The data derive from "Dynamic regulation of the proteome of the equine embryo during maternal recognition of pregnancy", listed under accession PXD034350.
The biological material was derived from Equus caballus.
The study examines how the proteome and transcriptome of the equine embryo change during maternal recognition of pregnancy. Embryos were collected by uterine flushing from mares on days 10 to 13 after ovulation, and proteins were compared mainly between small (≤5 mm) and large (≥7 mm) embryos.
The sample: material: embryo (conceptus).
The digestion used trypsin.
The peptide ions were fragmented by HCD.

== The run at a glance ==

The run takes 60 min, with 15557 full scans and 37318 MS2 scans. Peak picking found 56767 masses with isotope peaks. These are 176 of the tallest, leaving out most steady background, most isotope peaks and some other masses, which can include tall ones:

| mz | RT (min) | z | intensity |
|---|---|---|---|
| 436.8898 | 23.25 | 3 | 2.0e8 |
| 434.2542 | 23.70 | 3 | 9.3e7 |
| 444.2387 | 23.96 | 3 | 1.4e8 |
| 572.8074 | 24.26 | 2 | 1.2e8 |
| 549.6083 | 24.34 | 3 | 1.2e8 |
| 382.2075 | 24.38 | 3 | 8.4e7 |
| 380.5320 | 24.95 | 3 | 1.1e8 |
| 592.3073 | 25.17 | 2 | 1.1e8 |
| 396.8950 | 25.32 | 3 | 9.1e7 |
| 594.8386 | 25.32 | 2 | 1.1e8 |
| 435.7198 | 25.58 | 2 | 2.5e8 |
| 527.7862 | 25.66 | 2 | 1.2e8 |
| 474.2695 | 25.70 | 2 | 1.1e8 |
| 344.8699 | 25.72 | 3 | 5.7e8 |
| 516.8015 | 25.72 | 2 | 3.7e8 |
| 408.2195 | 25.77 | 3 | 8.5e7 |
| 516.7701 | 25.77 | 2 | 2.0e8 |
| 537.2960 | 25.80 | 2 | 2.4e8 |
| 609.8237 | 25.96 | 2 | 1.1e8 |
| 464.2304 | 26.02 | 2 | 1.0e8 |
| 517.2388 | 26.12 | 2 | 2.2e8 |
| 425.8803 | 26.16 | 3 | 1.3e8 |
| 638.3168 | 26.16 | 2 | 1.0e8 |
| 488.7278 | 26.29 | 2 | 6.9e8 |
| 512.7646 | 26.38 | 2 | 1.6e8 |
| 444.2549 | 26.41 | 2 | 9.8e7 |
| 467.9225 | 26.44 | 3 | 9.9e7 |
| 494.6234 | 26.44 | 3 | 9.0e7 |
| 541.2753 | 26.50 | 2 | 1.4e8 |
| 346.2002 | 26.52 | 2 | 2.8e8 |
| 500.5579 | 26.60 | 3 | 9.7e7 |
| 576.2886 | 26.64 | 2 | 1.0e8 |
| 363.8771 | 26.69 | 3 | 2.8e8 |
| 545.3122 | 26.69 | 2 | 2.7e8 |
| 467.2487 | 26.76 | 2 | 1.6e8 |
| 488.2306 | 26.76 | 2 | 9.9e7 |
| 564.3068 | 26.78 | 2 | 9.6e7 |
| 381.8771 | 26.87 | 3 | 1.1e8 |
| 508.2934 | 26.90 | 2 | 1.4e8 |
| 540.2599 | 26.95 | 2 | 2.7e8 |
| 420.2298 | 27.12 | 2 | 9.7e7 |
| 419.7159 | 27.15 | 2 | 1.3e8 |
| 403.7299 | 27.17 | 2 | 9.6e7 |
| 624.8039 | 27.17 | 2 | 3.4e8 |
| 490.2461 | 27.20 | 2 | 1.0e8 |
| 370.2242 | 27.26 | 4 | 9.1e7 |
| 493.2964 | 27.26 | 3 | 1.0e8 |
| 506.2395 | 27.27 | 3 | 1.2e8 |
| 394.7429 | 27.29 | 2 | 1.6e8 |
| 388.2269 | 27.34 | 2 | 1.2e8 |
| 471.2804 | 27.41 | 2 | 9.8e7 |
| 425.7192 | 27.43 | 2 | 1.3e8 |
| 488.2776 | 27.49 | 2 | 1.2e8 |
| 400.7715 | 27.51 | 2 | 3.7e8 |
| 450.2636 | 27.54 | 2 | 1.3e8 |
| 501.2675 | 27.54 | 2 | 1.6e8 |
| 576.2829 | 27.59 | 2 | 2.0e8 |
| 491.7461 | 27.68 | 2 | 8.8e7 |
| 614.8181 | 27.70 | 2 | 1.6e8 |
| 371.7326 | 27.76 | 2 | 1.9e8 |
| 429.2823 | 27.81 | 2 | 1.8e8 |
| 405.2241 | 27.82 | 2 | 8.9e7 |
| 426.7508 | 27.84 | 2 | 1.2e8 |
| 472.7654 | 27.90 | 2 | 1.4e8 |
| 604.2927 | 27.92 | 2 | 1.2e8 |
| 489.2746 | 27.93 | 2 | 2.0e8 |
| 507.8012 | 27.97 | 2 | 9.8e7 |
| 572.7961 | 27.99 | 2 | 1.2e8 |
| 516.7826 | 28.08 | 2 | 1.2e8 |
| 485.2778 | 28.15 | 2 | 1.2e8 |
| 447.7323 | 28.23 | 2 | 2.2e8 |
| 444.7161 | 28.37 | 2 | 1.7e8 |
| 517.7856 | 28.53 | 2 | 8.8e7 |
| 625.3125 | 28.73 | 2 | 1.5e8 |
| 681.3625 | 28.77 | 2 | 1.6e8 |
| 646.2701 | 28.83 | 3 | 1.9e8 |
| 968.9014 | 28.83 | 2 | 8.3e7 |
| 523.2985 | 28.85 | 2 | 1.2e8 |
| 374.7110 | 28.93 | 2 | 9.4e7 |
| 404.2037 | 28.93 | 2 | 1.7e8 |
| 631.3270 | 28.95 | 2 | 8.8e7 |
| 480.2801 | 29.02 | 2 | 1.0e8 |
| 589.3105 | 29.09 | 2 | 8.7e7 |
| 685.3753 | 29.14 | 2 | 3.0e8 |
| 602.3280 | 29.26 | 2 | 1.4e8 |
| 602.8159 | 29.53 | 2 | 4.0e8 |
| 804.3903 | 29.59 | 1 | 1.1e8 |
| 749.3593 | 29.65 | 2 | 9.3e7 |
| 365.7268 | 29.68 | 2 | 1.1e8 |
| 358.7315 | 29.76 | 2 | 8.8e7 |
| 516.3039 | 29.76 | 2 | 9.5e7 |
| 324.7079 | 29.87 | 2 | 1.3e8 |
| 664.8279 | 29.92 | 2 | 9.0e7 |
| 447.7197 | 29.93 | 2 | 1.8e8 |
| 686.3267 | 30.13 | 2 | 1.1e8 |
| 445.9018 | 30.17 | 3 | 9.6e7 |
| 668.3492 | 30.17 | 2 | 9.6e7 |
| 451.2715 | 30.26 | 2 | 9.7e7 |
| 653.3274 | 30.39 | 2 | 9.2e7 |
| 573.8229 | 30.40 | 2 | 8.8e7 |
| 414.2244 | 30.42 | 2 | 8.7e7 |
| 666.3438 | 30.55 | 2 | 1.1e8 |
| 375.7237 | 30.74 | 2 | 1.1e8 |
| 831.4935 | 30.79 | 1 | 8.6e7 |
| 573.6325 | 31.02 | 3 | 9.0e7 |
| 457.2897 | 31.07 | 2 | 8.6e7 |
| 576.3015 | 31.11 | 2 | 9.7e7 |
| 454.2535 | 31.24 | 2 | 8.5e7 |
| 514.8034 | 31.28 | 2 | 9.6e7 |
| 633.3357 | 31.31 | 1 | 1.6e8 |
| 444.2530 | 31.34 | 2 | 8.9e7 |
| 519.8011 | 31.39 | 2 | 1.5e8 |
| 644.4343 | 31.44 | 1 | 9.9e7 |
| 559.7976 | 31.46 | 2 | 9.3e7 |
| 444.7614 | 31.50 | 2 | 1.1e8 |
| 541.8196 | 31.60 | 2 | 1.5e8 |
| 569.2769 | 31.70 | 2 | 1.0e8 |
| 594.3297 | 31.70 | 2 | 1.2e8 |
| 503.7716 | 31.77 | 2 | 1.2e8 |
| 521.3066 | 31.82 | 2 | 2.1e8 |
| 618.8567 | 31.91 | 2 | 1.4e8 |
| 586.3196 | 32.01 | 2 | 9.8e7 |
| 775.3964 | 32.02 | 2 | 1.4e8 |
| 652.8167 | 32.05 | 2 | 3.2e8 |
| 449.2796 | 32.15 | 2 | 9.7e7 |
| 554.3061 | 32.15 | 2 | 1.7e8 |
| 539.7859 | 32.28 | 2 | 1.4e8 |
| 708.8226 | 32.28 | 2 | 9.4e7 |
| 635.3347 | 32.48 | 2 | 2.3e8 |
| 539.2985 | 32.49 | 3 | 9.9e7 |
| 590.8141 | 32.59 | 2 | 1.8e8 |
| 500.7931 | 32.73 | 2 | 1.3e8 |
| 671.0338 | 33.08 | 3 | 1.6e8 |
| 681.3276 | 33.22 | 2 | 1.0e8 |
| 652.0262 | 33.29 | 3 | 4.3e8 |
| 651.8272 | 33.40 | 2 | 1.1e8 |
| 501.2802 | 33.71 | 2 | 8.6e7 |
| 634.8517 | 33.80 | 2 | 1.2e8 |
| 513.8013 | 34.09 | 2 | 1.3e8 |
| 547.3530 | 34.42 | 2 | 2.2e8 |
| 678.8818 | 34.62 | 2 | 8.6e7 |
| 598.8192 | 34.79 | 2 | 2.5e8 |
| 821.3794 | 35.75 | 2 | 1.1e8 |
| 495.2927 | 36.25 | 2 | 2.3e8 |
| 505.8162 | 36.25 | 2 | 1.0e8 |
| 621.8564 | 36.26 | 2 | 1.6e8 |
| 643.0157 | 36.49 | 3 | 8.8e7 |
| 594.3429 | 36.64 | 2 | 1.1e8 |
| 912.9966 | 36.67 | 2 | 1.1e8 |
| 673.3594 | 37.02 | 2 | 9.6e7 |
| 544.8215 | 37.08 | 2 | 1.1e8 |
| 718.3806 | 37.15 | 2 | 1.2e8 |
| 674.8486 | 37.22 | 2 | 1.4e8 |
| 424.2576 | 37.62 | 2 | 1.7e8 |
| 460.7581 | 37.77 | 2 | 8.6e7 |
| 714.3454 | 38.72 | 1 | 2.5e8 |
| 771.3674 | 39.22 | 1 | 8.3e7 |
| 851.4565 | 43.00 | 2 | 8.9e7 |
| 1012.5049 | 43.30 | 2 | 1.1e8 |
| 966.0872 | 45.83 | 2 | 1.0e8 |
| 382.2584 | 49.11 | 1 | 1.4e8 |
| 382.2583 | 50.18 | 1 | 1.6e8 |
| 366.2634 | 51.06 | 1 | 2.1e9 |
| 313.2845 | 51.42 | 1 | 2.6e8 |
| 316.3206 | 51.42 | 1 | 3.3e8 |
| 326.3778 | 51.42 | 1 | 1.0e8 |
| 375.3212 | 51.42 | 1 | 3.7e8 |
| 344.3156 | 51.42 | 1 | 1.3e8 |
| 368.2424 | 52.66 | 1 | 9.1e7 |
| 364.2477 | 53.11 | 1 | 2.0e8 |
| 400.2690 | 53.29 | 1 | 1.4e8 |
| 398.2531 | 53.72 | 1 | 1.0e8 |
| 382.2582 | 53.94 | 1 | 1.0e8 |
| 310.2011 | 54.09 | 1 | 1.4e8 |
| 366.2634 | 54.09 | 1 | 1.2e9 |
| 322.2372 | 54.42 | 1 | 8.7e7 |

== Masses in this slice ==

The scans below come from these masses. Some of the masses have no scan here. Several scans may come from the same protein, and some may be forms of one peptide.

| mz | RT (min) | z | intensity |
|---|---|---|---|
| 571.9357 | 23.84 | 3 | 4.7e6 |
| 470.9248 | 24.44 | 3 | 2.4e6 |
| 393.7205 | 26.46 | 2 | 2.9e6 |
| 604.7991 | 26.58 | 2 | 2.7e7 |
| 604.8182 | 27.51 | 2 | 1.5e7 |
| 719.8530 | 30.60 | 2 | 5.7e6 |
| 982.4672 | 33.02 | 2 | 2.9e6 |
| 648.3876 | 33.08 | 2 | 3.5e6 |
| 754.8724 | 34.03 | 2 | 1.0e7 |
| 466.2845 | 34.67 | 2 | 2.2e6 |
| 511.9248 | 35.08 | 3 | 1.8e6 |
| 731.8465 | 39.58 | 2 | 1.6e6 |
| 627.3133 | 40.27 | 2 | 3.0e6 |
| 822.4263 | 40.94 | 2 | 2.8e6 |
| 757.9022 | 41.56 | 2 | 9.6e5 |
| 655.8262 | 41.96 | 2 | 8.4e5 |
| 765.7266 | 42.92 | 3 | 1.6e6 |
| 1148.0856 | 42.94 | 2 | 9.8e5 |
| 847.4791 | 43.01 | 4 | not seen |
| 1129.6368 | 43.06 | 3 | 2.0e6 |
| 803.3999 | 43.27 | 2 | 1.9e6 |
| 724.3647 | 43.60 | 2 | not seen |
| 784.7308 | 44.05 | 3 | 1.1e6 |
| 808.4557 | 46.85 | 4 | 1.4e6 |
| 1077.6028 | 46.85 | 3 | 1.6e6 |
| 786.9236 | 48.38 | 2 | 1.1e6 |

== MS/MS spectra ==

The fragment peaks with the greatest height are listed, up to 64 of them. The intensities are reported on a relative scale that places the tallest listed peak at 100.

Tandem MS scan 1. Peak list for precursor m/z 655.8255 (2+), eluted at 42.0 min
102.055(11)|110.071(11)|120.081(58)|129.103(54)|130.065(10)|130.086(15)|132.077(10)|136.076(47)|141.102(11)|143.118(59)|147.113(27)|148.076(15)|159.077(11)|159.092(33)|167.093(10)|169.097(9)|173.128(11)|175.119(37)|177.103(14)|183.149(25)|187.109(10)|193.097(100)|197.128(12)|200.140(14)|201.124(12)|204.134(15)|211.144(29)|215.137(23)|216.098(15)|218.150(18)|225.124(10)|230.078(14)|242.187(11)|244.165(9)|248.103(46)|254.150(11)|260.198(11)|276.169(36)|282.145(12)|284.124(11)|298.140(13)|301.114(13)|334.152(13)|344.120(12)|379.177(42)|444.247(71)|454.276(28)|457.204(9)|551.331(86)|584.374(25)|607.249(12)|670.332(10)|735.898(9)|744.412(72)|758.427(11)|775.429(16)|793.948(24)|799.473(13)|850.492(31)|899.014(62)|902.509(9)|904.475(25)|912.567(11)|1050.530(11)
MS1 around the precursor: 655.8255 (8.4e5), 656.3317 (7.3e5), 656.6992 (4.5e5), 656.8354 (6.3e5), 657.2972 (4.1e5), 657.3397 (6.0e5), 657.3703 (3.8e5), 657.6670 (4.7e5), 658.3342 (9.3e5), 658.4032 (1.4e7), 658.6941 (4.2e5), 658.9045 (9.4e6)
Peptide matches:
- [+57.0215]-YWEAFLPEAK [0.75]
Protein: Sorting nexin-2 (SNX2, A0A9L0TKA0), if the peptide is right
Peak labels:
102.055 imm(E)
120.081 imm(F)
129.103 y1-H2O
130.086 y1-NH3
136.076 imm(Y)
147.113 y1
159.092 imm(W)
193.097 a1
200.140 y2-H2O
201.124 y2-NH3
218.150 y2
298.140 int. PEA
379.177 a2
444.247 y4
607.249 b4
775.429 y7
904.475 y8

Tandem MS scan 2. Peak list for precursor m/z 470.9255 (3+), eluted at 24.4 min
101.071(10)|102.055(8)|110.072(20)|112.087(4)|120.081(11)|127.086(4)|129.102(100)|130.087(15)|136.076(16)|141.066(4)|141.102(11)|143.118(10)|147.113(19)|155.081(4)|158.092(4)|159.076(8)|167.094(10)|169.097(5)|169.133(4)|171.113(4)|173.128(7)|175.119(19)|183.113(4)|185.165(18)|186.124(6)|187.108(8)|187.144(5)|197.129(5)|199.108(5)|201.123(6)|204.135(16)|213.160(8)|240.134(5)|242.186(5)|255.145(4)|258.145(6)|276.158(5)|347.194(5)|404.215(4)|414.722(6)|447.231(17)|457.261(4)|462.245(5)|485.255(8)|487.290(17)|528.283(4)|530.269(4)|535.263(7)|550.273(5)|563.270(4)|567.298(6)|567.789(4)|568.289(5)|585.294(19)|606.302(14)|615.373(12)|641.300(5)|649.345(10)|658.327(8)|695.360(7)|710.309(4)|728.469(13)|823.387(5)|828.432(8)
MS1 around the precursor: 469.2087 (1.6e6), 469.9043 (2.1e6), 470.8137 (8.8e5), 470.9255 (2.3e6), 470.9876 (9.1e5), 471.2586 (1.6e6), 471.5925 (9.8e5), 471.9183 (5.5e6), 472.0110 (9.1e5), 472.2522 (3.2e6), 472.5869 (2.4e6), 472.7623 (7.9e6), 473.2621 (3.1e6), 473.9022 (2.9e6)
Peptide matches:
- LKAEH[+57.0215]DSILAEK [0.40]
- LKAEHD[+57.0215]SILAEK [0.30]
Protein: threonine--tRNA ligase (TARS1, A0A9L0SZP2), if the peptide is right
Peak labels under the best match:
102.055 imm(E)
110.072 imm(H)
129.102 y1-H2O
130.087 y1-NH3
147.113 y1
242.186 b2
258.145 y2-H2O
276.158 y2
347.194 y3
485.255 y8++
585.294 y10++
649.345 y11++

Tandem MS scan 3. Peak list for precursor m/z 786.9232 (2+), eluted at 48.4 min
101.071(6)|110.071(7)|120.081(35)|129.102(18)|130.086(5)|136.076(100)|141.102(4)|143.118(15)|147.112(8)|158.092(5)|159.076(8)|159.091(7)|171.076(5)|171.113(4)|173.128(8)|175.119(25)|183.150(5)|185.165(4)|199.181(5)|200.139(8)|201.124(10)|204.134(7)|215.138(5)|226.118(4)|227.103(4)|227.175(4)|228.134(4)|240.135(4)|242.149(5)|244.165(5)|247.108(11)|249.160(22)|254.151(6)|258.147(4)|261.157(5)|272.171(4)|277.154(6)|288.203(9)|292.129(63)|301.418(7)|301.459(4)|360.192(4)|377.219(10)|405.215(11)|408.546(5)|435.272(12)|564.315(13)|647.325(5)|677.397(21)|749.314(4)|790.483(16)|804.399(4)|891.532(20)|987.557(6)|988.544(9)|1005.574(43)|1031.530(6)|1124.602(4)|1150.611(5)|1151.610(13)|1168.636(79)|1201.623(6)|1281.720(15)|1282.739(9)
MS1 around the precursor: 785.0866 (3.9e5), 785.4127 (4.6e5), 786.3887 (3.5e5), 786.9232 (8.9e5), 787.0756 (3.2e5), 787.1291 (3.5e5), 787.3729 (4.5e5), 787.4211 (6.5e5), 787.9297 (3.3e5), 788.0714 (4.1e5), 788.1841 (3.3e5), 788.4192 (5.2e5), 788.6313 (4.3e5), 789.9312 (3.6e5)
Peptide matches:
- GAYIYNTLIEFIR [0.99]
Protein: threonine--tRNA ligase (TARS1, A0A9L0SZP2)
Peak labels:
101.071 a2
120.081 imm(F)
136.076 imm(Y)
158.092 y1-NH3
175.119 y1
199.181 int. LI-CO
215.138 int. TL
227.175 int. LI
249.160 int. YI-CO
277.154 int. YI
288.203 y2
292.129 b3
377.219 a4
405.215 b4
435.272 y3
564.315 y4
677.397 y5
790.483 y6
891.532 y7
987.557 y8-H2O
988.544 y8-NH3
1005.574 y8
1151.610 y9-NH3
1168.636 y9
1281.720 y10

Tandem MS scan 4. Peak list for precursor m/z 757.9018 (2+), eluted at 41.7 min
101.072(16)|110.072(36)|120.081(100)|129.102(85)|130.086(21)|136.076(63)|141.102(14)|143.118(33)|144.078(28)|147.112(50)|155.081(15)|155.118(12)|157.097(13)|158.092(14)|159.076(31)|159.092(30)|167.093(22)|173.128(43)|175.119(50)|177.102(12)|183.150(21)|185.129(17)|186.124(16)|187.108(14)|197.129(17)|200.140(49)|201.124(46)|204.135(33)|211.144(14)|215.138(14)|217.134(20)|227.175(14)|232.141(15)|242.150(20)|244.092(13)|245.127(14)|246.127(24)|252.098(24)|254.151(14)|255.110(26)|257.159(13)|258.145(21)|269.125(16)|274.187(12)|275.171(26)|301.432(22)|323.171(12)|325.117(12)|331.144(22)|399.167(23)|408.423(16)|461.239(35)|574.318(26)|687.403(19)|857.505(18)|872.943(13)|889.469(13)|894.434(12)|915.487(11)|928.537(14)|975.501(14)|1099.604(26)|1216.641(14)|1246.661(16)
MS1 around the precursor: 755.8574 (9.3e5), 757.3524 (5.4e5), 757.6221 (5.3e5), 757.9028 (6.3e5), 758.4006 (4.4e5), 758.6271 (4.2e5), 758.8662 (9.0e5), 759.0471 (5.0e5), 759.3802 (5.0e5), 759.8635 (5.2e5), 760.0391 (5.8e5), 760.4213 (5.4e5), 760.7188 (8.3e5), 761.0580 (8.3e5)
Peptide matches:
- [+57.0215]-NPFGNAGLLLGEAGK [0.65]
Protein: Very long-chain specific acyl-CoA dehydrogenase, mitochondrial (ACADVL, A0A3Q2H2J1), if the peptide is right
Peak labels:
120.081 imm(F)
129.102 y1-H2O
130.086 y1-NH3
144.078 a1
147.112 y1
186.124 y2-H2O
187.108 y2-NH3
204.135 y2
242.150 int. AGL
252.098 b2-NH3
257.159 y3-H2O
258.145 y3-NH3
269.125 b2
275.171 y3
399.167 b3-NH3
461.239 y5
574.318 y6
687.403 y7
857.505 y9
928.537 y10
1099.604 y12
1246.661 y13

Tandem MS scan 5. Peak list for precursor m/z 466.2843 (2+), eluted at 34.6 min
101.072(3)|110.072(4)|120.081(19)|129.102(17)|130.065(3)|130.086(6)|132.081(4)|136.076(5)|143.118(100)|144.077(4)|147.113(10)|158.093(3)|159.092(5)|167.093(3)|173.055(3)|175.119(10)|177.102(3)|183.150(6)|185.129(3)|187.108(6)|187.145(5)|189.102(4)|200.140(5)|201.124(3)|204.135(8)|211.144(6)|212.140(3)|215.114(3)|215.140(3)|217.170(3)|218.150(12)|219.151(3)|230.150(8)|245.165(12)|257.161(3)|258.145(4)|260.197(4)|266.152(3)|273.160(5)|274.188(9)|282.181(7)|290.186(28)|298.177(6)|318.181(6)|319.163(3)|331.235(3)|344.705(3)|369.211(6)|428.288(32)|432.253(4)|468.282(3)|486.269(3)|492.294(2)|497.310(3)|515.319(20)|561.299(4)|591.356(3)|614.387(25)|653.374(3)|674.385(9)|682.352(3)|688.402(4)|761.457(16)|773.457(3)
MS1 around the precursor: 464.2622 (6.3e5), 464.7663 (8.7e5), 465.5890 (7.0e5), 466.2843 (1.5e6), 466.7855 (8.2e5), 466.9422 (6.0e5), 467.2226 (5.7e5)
Peptide matches:
- [+57.0215]-LFVSPLAK [0.85]
Protein: Acetyltransferase component of pyruvate dehydrogenase complex (DLAT, A0A9L0TBB9)
Peak labels:
120.081 imm(F)
129.102 y1-H2O
130.086 y1-NH3
143.118 a1
147.113 y1
183.150 int. PL-CO
185.129 int. LA
187.108 int. VS
200.140 y2-H2O
201.124 y2-NH3
211.144 int. PL
218.150 y2
282.181 int. PLA
290.186 a2
298.177 int. SPL
318.181 b2
331.235 y3
369.211 int. SPLA
428.288 y4
486.269 b4-H2O
497.310 y5-H2O
515.319 y5
614.387 y6
761.457 y7

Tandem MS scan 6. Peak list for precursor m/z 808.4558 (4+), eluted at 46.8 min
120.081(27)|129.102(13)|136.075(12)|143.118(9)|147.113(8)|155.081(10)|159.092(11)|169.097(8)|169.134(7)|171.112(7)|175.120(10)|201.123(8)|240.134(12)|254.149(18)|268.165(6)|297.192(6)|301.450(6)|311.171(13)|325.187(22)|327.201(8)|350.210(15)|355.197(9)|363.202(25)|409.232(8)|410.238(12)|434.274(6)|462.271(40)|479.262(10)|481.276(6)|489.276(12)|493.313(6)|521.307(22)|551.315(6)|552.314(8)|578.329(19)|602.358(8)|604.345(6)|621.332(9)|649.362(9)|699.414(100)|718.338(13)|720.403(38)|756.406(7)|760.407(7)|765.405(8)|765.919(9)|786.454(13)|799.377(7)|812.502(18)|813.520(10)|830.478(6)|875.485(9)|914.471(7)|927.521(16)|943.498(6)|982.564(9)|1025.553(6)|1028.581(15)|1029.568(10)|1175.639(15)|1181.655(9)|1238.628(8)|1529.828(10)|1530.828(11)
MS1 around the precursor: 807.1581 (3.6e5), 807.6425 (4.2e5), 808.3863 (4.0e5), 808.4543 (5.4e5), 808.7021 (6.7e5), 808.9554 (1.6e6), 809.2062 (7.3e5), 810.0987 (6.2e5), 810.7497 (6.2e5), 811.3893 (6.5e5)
Peptide matches:
- AAPAPAAAVPPPAVPGVAPVPTGVFTDIPISNIR [0.90]
Protein: Acetyltransferase component of pyruvate dehydrogenase complex (DLAT, A0A9L0TBB9)
Peak labels:
120.081 imm(F)
143.118 int. AV-CO
155.081 int. PG
169.097 int. AP
171.112 int. AV
175.120 y1
201.123 int. IS
240.134 b3
254.149 int. VPG
268.165 int. AVP
311.171 b4
325.187 int. AVPG
350.210 y6++
355.197 int. VPTG
363.202 int. PPPA
410.238 int. PAAAV
462.271 int. PPPAV
479.262 b6
489.276 y4
521.307 int. PAVPGV
551.315 int. PVPTGV
602.358 y5
621.332 b8
699.414 y6
720.403 b9
756.406 y14-H2O++
765.405 y14++
812.502 y7
927.521 y8
1025.553 y20++
1028.581 y9
1175.639 y10
1181.655 b14
1529.828 y14
1530.828 y14 iso1

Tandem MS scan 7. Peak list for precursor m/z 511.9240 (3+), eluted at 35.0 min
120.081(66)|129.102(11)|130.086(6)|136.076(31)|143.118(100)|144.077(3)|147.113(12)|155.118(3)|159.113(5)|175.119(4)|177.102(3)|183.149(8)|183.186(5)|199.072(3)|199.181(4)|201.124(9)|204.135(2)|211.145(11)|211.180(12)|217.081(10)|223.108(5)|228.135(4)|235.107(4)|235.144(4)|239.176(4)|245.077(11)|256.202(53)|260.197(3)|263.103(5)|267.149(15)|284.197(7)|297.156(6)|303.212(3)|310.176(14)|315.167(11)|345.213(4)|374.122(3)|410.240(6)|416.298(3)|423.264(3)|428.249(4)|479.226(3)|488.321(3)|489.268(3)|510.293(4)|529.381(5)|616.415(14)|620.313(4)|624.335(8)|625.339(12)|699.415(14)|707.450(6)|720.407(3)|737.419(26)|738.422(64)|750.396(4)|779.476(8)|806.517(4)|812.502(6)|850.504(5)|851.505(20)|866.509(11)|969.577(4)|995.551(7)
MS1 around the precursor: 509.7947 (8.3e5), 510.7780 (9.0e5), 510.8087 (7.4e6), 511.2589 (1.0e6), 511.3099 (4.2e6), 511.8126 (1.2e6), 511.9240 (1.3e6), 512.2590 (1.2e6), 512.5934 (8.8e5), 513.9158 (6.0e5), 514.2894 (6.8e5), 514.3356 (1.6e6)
Peptide matches:
- FFDEESYSLLRK [0.99]
Protein: Translocon-associated protein subunit delta (SSR4, A0A9L0RBT0)
Peak labels:
120.081 imm(F)
129.102 y1-H2O
130.086 y1-NH3
136.076 imm(Y)
147.113 y1
267.149 a2
303.212 y2
374.122 int. DEE
416.298 y3
529.381 y4
616.415 y5
620.313 y10++
779.476 y6
866.509 y7
995.551 y8

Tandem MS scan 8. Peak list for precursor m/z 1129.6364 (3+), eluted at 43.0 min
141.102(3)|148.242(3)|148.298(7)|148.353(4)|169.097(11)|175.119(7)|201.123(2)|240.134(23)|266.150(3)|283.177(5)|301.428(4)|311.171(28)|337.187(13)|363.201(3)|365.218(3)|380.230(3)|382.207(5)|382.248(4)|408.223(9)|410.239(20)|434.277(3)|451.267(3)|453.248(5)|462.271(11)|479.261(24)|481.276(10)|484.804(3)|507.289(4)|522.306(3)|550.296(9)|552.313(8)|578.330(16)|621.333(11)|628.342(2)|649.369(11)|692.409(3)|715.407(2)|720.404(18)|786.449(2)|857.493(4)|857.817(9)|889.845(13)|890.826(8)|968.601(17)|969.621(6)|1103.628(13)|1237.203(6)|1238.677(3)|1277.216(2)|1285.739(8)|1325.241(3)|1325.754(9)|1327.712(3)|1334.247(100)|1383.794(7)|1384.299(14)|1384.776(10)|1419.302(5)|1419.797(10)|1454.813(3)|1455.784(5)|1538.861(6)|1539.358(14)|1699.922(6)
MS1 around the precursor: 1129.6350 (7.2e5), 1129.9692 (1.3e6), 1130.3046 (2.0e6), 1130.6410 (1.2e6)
Against scan 6, the neutral mass is about 156.09 Da heavier. Shared peaks include that scan's b3, b4, b6, b8, b9 and y1. Moved by the same mass: scan 6's y7 to 968.601 (y8 here).
Peptide matches:
- AAPAPAAAVPPPAVPGVAPVPTGVFTDIPISNIRR [0.90]
Protein: Acetyltransferase component of pyruvate dehydrogenase complex (DLAT, A0A9L0TBB9)
Peak labels:
141.102 int. AP-CO
169.097 int. AP
175.119 y1
201.123 int. IS
240.134 b3
266.150 int. PAP
283.177 a4
311.171 b4
337.187 int. APAP
363.201 int. PPPA
365.218 int. AVPP
380.230 a5
408.223 b5
410.239 int. PAAAV
451.267 a6
462.271 int. PPPAV
479.261 b6
484.804 y8++
507.289 int. PAAAVP
522.306 a7
550.296 b7
621.333 b8
628.342 y5-NH3
692.409 a9
720.404 b9
968.601 y8
1103.628 y21++
1237.203 y24++
1277.216 y25-NH3++
1285.739 y25++
1325.241 y26-H2O++
1325.754 y26-NH3++
1334.247 y26++
1383.794 y27++
1384.299 y27++ iso1
1419.302 y28++
1419.797 y28++ iso1
1454.813 y29++
1538.861 y31++
1539.358 y31++ iso1

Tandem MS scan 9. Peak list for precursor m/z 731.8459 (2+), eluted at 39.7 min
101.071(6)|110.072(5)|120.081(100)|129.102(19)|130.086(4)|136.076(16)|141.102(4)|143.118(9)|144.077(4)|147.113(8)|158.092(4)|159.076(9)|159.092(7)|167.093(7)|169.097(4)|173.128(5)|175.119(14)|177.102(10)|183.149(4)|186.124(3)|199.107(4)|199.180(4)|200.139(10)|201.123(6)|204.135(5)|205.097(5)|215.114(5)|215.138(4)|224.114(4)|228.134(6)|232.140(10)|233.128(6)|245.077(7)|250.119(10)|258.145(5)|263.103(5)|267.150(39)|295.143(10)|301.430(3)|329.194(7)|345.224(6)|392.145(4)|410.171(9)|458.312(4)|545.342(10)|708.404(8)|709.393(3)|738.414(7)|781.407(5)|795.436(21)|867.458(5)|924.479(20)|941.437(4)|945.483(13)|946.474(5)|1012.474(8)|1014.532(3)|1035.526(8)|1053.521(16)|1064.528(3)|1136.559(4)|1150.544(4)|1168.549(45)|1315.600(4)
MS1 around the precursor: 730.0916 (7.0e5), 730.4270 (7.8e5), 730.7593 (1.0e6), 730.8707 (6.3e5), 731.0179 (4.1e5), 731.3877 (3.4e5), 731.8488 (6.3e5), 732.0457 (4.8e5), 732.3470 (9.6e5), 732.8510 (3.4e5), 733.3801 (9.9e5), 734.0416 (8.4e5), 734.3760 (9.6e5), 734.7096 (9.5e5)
Peptide matches: no reliable match

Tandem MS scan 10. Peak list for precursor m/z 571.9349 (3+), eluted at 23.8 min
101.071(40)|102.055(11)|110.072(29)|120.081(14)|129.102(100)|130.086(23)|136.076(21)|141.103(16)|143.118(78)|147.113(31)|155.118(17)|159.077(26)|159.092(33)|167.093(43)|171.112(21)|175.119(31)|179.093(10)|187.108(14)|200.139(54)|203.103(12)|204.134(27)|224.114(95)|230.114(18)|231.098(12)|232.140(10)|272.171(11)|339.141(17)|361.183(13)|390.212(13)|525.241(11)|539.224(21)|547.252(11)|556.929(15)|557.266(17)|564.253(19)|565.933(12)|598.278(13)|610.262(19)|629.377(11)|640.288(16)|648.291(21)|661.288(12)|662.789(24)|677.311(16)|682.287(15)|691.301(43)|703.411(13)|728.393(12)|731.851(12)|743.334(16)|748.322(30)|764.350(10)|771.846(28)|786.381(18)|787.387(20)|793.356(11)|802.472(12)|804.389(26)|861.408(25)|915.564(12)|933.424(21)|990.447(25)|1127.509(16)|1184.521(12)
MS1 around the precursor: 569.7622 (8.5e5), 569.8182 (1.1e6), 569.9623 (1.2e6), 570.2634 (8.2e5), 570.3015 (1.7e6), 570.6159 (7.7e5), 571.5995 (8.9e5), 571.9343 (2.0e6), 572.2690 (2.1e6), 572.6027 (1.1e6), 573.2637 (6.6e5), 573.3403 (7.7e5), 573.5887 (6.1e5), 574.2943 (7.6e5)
Peptide matches:
- TSC[+57.0215]ILQFSETQ[+0.9840]GEGR [0.15]
- TRHQREGDGTGGEGTR [0.15]
Protein: Kinesin family member 13B (KIF13B, A0A3Q2ICN9), if the peptide is right
Peak labels under the best match:
101.071 imm(Q)
102.055 imm(E)
120.081 imm(F)
175.119 y1
232.140 y2
361.183 y3
547.252 y5
648.291 y6

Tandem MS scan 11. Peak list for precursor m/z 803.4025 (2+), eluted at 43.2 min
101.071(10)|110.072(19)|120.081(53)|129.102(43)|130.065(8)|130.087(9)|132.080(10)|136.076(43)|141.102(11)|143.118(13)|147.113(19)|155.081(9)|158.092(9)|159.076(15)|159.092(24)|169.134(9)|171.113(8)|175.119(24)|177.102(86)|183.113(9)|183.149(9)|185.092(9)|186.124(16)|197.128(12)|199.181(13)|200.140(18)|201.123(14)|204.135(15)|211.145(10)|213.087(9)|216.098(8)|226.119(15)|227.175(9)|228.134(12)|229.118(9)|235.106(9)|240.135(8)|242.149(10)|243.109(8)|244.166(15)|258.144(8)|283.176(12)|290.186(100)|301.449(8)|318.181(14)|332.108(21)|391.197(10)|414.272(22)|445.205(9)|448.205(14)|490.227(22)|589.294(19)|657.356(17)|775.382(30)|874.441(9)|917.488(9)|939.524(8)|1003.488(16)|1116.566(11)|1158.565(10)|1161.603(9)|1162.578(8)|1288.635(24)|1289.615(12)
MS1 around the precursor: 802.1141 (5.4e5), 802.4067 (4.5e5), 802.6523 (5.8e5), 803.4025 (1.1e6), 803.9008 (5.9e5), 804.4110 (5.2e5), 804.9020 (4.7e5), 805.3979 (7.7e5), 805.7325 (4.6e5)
Peptide matches:
- [+57.0215]-FLGDIEVWNQAEK [0.65]
Protein: threonine--tRNA ligase (TARS1, A0A9L0SZP2), if the peptide is right
Peak labels:
101.071 imm(Q)
120.081 imm(F)
129.102 y1-H2O
130.087 y1-NH3
143.118 int. LG-CO
147.113 y1
159.092 imm(W)
171.113 int. LG
177.102 a1
201.123 int. DI-CO
229.118 int. DI
243.109 int. NQ
258.144 y2-H2O
290.186 a2
318.181 b2
490.227 b4
589.294 y5
775.382 y6
874.441 y7
1003.488 y8
1116.566 y9
1288.635 y11

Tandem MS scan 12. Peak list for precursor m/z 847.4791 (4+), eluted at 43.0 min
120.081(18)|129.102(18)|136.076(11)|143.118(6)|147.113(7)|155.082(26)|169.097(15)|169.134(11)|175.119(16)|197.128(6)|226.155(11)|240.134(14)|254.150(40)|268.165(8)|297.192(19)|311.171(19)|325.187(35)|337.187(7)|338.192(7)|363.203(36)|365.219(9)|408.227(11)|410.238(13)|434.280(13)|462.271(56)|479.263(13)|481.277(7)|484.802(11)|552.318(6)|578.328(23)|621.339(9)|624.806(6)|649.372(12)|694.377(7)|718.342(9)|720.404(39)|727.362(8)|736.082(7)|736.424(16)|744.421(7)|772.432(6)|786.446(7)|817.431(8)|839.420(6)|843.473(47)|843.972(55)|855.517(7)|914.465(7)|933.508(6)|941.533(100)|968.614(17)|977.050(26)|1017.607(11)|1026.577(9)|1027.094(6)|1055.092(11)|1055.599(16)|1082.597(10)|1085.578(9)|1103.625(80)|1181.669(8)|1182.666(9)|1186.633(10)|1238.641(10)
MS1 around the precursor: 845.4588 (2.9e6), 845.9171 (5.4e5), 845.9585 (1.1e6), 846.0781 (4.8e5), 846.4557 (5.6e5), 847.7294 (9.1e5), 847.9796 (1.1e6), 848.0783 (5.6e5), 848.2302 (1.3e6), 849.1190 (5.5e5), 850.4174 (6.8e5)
Same neutral mass as scan 8, in a different charge state and at about the same time. The peaks in common include scan 8's b5, b6, b8, b9, y1, y8, y8++ and y21++.
Peptide matches:
- AAPAPAAAVPPPAVPGVAPVPTGVFTDIPISNIRR [0.98]
Protein: Acetyltransferase component of pyruvate dehydrogenase complex (DLAT, A0A9L0TBB9)
Peak labels:
120.081 imm(F)
155.082 int. PG
169.097 int. AP
169.134 int. VP-CO
175.119 y1
197.128 int. VP
240.134 b3
254.150 int. VPG
268.165 int. AVP
311.171 b4
325.187 int. AVPG
337.187 int. APAP
363.203 int. PPPA
365.219 int. AVPP
408.227 b5
410.238 int. PAAAV
462.271 int. PPPAV
479.263 b6
484.802 y8++
621.339 b8
720.404 b9
736.082 y21+++
744.421 y13++
843.473 y15++
843.972 y15++ iso1
855.517 y7
941.533 y17++
968.614 y8
977.050 y18++
1026.577 y19++
1055.092 y20++
1055.599 y20++ iso1
1082.597 b13
1103.625 y21++
1181.669 b14
1182.666 b14 iso1

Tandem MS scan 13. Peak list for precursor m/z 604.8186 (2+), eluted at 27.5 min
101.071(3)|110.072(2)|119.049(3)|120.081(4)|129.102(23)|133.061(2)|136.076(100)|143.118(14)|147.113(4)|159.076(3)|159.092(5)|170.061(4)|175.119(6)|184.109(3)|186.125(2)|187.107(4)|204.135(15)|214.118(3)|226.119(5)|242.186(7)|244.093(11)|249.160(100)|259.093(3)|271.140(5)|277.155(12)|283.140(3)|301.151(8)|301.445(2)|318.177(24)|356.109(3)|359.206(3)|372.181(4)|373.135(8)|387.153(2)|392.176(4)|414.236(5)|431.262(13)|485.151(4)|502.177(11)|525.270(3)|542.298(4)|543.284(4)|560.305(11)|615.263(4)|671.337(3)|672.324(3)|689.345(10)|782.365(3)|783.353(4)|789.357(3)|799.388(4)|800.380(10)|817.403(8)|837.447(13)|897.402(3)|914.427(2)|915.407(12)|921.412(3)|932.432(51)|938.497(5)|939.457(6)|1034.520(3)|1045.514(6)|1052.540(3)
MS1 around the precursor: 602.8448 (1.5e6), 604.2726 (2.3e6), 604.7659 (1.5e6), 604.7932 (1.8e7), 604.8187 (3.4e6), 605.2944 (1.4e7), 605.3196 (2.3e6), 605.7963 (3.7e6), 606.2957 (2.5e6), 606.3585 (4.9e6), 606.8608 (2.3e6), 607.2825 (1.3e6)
Peptide matches:
- [+57.0215]-VNTPTTTVYR [0.60]
Protein: threonine--tRNA ligase (TARS1, A0A9L0SZP2), if the peptide is right
Peak labels:
129.102 a1
136.076 imm(Y)
175.119 y1
271.140 b2
671.337 b6
837.447 y7
938.497 y8
1034.520 b9
1052.540 y9

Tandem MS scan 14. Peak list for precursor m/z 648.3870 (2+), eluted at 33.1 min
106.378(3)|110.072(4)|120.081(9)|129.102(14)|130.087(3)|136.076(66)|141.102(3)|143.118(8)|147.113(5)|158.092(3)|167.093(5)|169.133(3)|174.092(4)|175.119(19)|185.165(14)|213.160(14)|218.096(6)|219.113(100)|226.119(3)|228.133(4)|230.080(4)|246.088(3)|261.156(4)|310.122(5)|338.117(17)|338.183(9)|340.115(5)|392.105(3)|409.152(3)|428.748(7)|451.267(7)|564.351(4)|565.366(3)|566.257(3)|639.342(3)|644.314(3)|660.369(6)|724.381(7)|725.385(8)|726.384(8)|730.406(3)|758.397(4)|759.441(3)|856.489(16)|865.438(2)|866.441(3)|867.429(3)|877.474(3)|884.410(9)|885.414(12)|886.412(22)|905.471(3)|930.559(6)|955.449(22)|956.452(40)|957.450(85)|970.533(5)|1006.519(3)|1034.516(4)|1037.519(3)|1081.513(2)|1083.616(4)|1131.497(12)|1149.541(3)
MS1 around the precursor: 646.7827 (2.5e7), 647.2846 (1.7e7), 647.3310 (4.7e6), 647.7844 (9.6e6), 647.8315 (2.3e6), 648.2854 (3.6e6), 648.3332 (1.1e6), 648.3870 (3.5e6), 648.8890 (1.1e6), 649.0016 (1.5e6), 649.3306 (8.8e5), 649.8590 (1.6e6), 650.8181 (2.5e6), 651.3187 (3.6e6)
Peptide matches:
- VILNPVNTNLAK [0.90]
Protein: Kinesin family member 13B (KIF13B, A0A3Q2ICN9)
Peak labels:
129.102 y1-H2O
130.087 y1-NH3
147.113 y1
185.165 a2
213.160 b2
428.748 y8++
660.369 y6
759.441 y7
856.489 y8
970.533 y9
1083.616 y10

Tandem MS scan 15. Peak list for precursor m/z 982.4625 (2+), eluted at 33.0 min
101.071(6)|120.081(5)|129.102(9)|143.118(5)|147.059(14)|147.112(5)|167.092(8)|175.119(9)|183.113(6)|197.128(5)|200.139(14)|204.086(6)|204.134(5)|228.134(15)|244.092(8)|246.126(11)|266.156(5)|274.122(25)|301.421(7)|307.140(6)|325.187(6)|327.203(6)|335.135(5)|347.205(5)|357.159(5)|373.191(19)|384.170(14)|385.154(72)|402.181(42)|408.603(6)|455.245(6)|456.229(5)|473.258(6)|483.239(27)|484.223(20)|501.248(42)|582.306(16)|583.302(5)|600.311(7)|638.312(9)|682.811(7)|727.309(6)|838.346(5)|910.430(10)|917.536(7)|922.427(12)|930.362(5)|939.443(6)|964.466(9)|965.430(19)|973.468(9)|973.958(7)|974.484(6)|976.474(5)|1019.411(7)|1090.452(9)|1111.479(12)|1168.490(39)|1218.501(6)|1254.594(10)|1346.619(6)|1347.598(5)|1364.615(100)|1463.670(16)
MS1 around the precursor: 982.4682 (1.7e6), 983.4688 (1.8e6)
Peptide matches: unidentified

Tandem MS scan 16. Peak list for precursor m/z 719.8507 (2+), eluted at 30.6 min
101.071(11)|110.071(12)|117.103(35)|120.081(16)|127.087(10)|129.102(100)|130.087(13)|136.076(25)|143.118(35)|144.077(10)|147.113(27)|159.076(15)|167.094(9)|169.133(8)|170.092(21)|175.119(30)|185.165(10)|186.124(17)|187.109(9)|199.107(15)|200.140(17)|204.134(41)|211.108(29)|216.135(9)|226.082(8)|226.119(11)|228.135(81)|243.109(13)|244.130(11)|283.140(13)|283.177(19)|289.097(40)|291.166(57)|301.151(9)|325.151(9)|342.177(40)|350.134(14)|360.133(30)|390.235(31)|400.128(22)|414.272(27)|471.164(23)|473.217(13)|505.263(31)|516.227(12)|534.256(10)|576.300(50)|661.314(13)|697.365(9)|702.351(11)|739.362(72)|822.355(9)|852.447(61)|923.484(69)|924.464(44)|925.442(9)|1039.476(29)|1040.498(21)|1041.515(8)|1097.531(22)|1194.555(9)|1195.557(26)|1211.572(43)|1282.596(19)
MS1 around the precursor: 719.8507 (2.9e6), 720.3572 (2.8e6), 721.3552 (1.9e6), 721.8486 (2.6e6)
Peptide matches: no reliable match

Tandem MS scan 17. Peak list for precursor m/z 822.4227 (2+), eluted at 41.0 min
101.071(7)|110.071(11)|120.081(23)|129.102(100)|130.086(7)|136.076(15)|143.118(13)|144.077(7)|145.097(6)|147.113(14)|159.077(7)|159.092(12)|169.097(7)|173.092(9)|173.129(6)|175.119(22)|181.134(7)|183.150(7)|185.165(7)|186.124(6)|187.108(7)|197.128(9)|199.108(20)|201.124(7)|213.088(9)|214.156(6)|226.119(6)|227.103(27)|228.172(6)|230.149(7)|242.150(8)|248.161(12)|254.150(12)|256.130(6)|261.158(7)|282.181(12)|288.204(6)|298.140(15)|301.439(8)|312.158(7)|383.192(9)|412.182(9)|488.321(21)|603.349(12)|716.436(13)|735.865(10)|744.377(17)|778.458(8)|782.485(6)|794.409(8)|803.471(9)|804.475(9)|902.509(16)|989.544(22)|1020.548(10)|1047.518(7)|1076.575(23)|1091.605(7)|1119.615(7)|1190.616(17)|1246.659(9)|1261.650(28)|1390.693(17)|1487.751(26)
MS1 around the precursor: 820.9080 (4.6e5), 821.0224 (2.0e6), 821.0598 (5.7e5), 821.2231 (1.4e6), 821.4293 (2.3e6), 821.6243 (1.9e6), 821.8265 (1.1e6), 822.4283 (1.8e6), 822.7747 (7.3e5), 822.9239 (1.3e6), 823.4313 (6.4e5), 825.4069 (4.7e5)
Peptide matches:
- [+57.0215]-VPEANSSWLDTVIR [0.80]
Protein: Acetyltransferase component of pyruvate dehydrogenase complex (DLAT, A0A9L0TBB9), if the peptide is right
Peak labels:
129.102 a1
159.092 imm(W)
173.129 int. TV-CO
175.119 y1
199.108 int. PE-CO
201.124 int. TV
227.103 int. PE
254.150 b2
288.204 y2
298.140 int. PEA
383.192 b3
412.182 int. PEAN
488.321 y4
603.349 y5
716.436 y6
735.865 y13-NH3++
744.377 y13++
902.509 y7
989.544 y8
1076.575 y9
1190.616 y10
1261.650 y11
1390.693 y12
1487.751 y13

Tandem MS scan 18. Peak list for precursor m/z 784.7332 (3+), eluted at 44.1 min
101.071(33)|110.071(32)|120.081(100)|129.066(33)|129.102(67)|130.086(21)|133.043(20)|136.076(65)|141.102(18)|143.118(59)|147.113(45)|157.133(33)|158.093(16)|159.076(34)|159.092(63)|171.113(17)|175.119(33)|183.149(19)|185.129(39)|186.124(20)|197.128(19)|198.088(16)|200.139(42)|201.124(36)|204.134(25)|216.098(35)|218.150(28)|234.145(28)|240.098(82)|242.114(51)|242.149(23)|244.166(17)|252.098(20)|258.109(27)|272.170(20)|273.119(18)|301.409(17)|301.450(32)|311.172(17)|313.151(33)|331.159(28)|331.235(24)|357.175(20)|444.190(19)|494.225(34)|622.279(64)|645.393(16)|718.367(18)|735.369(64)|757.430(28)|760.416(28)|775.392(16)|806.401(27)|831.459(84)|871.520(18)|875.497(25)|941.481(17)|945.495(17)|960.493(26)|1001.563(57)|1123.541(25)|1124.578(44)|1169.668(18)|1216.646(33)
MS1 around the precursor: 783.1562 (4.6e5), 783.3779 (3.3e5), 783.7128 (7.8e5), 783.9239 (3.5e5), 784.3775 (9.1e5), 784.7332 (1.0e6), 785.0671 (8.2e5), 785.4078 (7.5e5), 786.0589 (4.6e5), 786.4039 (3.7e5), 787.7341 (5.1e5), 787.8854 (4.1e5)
Peptide matches:
- [+57.0215]-TTAYQIAC[+57.0215]GISQGLADNTVIAK [0.90]
Protein: threonine--tRNA ligase (TARS1, A0A9L0SZP2)
Peak labels:
101.071 imm(Q)
129.102 y1-H2O
130.086 y1-NH3
133.043 imm(C(cam))
136.076 imm(Y)
147.113 y1
159.076 b1
200.139 y2-H2O
201.124 y2-NH3
218.150 y2
242.114 b2-H2O
242.149 int. GLA
273.119 int. SQG
313.151 b3-H2O
331.159 b3
331.235 y3
357.175 int. GLAD
494.225 b4
622.279 b5
645.393 y6
735.369 b6
760.416 y7
806.401 b7
831.459 y8
1001.563 y10
1216.646 y12

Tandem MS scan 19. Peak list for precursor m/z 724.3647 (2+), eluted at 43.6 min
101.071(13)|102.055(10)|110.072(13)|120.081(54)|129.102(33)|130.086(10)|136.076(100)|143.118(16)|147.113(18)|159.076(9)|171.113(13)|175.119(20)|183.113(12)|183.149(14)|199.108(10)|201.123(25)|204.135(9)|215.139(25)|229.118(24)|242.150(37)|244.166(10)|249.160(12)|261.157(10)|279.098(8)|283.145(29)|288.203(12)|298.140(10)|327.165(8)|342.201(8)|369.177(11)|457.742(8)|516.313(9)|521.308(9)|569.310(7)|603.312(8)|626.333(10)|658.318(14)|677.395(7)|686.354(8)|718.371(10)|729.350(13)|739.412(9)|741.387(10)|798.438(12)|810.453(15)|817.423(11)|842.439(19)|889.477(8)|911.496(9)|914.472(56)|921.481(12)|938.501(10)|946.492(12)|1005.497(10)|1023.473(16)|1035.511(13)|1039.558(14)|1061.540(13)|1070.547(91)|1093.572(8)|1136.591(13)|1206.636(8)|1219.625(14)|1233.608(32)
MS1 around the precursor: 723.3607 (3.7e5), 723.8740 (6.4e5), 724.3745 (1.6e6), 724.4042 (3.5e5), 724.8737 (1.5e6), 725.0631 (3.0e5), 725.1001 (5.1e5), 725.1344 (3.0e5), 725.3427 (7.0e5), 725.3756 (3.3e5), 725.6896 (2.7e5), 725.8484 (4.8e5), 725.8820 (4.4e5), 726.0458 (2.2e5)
Peptide matches:
- EVSAFPWDVEIR [0.99]
Protein: Xylulose kinase (XYLB, A0A3Q2KS71)
Peak labels:
102.055 a1
120.081 imm(F)
175.119 y1
201.123 a2
229.118 b2
288.203 y2
298.140 b3-H2O
342.201 int. VEI
369.177 b4-H2O
457.742 y7++
516.313 y4
817.423 y6
914.472 y7
1061.540 y8
1219.625 y10

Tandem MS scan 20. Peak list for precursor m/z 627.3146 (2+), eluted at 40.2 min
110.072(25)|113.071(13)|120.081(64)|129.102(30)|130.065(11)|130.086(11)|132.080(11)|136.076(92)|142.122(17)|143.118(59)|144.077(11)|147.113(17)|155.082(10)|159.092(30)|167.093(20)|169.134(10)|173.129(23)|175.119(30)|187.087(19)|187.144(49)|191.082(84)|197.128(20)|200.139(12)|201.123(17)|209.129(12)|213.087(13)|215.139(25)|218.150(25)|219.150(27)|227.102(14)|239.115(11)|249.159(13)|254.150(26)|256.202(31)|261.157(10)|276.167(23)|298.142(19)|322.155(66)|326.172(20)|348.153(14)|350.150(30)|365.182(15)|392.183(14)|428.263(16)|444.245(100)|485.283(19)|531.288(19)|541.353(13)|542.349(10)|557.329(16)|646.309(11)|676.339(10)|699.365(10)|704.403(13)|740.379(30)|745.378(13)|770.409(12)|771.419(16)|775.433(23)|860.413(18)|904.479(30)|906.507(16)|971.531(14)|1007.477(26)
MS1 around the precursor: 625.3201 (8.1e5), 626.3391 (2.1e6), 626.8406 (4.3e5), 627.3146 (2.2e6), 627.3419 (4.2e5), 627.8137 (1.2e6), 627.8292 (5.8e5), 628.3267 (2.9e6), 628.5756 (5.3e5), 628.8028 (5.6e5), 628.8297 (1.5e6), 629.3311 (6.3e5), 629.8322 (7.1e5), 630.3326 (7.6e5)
Peptide matches:
- YWEAFLPEAK [0.98]
Protein: Sorting nexin-2 (SNX2, A0A9L0TKA0)
Peak labels:
120.081 imm(F)
129.102 y1-H2O
130.086 y1-NH3
136.076 imm(Y)
147.113 y1
159.092 imm(W)
200.139 y2-H2O
201.123 y2-NH3
218.150 y2
298.142 int. PEA
322.155 a2
348.153 int. EAF
350.150 b2
444.245 y4
557.329 y5
704.403 y6
775.433 y7
904.479 y8

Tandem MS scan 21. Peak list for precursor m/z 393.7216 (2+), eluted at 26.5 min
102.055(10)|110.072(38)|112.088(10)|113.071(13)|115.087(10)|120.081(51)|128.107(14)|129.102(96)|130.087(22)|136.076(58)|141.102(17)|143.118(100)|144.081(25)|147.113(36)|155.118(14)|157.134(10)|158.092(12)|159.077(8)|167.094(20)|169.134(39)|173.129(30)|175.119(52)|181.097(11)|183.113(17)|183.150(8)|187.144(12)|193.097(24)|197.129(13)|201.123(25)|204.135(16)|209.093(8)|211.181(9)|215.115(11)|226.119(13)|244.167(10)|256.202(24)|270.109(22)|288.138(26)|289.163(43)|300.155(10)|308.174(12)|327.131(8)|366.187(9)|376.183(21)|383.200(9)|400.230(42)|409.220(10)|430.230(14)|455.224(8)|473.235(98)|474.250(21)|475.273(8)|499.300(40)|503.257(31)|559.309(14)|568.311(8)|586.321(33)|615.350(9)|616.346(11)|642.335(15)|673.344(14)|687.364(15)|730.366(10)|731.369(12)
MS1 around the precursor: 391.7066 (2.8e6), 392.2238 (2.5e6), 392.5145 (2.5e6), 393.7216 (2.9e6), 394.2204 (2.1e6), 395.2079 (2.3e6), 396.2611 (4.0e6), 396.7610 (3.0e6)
Peptide matches:
- VTLPD[+57.0215]GK [0.90]
Protein: threonine--tRNA ligase (TARS1, A0A9L0SZP2)
Peak labels:
129.102 y1-H2O
130.087 y1-NH3
147.113 y1
173.129 a2
183.113 b2-H2O
201.123 b2
204.135 y2
327.131 int. PD[+57.0215]G
376.183 y3
455.224 y4-H2O
473.235 y4
568.311 y5-H2O
586.321 y5
687.364 y6

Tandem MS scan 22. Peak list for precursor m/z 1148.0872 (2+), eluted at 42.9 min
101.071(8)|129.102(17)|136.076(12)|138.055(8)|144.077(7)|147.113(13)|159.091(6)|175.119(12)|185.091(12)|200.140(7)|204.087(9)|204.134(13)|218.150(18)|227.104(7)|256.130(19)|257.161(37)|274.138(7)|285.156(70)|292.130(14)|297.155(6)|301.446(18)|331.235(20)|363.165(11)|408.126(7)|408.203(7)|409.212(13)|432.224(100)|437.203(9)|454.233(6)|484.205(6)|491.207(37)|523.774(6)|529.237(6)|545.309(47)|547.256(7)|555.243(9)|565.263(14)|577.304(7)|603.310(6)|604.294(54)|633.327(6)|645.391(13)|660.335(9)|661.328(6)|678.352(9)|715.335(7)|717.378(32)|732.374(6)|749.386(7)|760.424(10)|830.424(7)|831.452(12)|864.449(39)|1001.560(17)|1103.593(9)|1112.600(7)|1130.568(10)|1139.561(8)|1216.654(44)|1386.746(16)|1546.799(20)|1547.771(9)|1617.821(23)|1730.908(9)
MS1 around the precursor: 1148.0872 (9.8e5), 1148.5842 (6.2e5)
Relative to scan 18, the neutral mass is about 57.02 Da lighter. Shared peaks include scan 18's y1, y2, y3, y6, y7, y8, y10 and y12. Shifted by that mass: scan 18's b3 to 274.138, b4 to 437.203, b5 to 565.263, b6 to 678.352, b7 to 749.386.
Peptide matches:
- TTAYQIAC[+57.0215]GISQGLADNTVIAK [0.99]
Protein: threonine--tRNA ligase (TARS1, A0A9L0SZP2)
Peak labels:
101.071 imm(Q)
129.102 y1-H2O
136.076 imm(Y)
147.113 y1
185.091 b2-H2O
200.140 y2-H2O
218.150 y2
256.130 b3-H2O
274.138 b3
331.235 y3
363.165 int. AYQ
437.203 b4
547.256 b5-H2O
565.263 b5
645.391 y6
660.335 b6-H2O
661.328 b6-NH3
678.352 b6
749.386 b7
760.424 y7
831.452 y8
1001.560 y10
1112.600 y11-NH3
1139.561 precursor-NH3++
1216.654 y12
1386.746 y14
1546.799 y15
1617.821 y16
1730.908 y17

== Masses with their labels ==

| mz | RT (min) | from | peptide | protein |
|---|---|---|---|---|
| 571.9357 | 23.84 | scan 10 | TSC[+57.0215]ILQFSETQ[+0.9840]GEGR (only a guess) | KIF13B, if the peptide is right |
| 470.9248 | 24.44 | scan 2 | LKAEH[+57.0215]DSILAEK (only a guess) | TARS1, if the peptide is right |
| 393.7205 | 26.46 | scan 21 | VTLPD[+57.0215]GK | TARS1 |
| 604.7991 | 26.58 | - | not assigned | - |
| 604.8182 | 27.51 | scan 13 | [+57.0215]-VNTPTTTVYR (uncertain) | TARS1, if the peptide is right |
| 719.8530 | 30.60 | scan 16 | not assigned | - |
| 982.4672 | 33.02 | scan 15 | not assigned | - |
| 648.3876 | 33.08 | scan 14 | VILNPVNTNLAK | KIF13B |
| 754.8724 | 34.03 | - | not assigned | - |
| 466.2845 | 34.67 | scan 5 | [+57.0215]-LFVSPLAK | DLAT |
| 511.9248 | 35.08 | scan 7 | FFDEESYSLLRK | SSR4 |
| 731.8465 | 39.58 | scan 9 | not assigned | - |
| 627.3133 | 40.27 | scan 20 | YWEAFLPEAK | SNX2 |
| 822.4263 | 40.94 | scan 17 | [+57.0215]-VPEANSSWLDTVIR (uncertain) | DLAT, if the peptide is right |
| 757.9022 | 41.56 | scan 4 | [+57.0215]-NPFGNAGLLLGEAGK (uncertain) | ACADVL, if the peptide is right |
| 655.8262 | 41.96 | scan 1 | [+57.0215]-YWEAFLPEAK (uncertain) | SNX2, if the peptide is right |
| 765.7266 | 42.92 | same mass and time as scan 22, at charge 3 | TTAYQIAC[+57.0215]GISQGLADNTVIAK | TARS1 |
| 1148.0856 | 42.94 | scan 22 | TTAYQIAC[+57.0215]GISQGLADNTVIAK | TARS1 |
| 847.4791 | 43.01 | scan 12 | AAPAPAAAVPPPAVPGVAPVPTGVFTDIPISNIRR | DLAT |
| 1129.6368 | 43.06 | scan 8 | AAPAPAAAVPPPAVPGVAPVPTGVFTDIPISNIRR | DLAT |
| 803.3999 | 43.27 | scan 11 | [+57.0215]-FLGDIEVWNQAEK (uncertain) | TARS1, if the peptide is right |
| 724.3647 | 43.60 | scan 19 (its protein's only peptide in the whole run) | EVSAFPWDVEIR | XYLB (rests on one peptide) |
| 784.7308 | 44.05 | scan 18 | [+57.0215]-TTAYQIAC[+57.0215]GISQGLADNTVIAK | TARS1 |
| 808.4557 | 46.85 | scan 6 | AAPAPAAAVPPPAVPGVAPVPTGVFTDIPISNIR | DLAT |
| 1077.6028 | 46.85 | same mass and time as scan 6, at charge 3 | AAPAPAAAVPPPAVPGVAPVPTGVFTDIPISNIR | DLAT |
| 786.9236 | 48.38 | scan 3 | GAYIYNTLIEFIR | TARS1 |

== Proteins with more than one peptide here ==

- Scans 3, 18, 21 and 22: 3 peptides of threonine--tRNA ligase (TARS1, A0A9L0SZP2). These scans cover residues 68-74, 83-104 and 332-344 of its 706 residues. Scans 2, 11 and 13 may belong here too.
- Scans 5, 6, 8 and 12: 3 peptides of Acetyltransferase component of pyruvate dehydrogenase complex (DLAT, A0A9L0TBB9). These scans cover residues 370-377 and 412-446 of its 663 residues. Scan 17 may belong here too.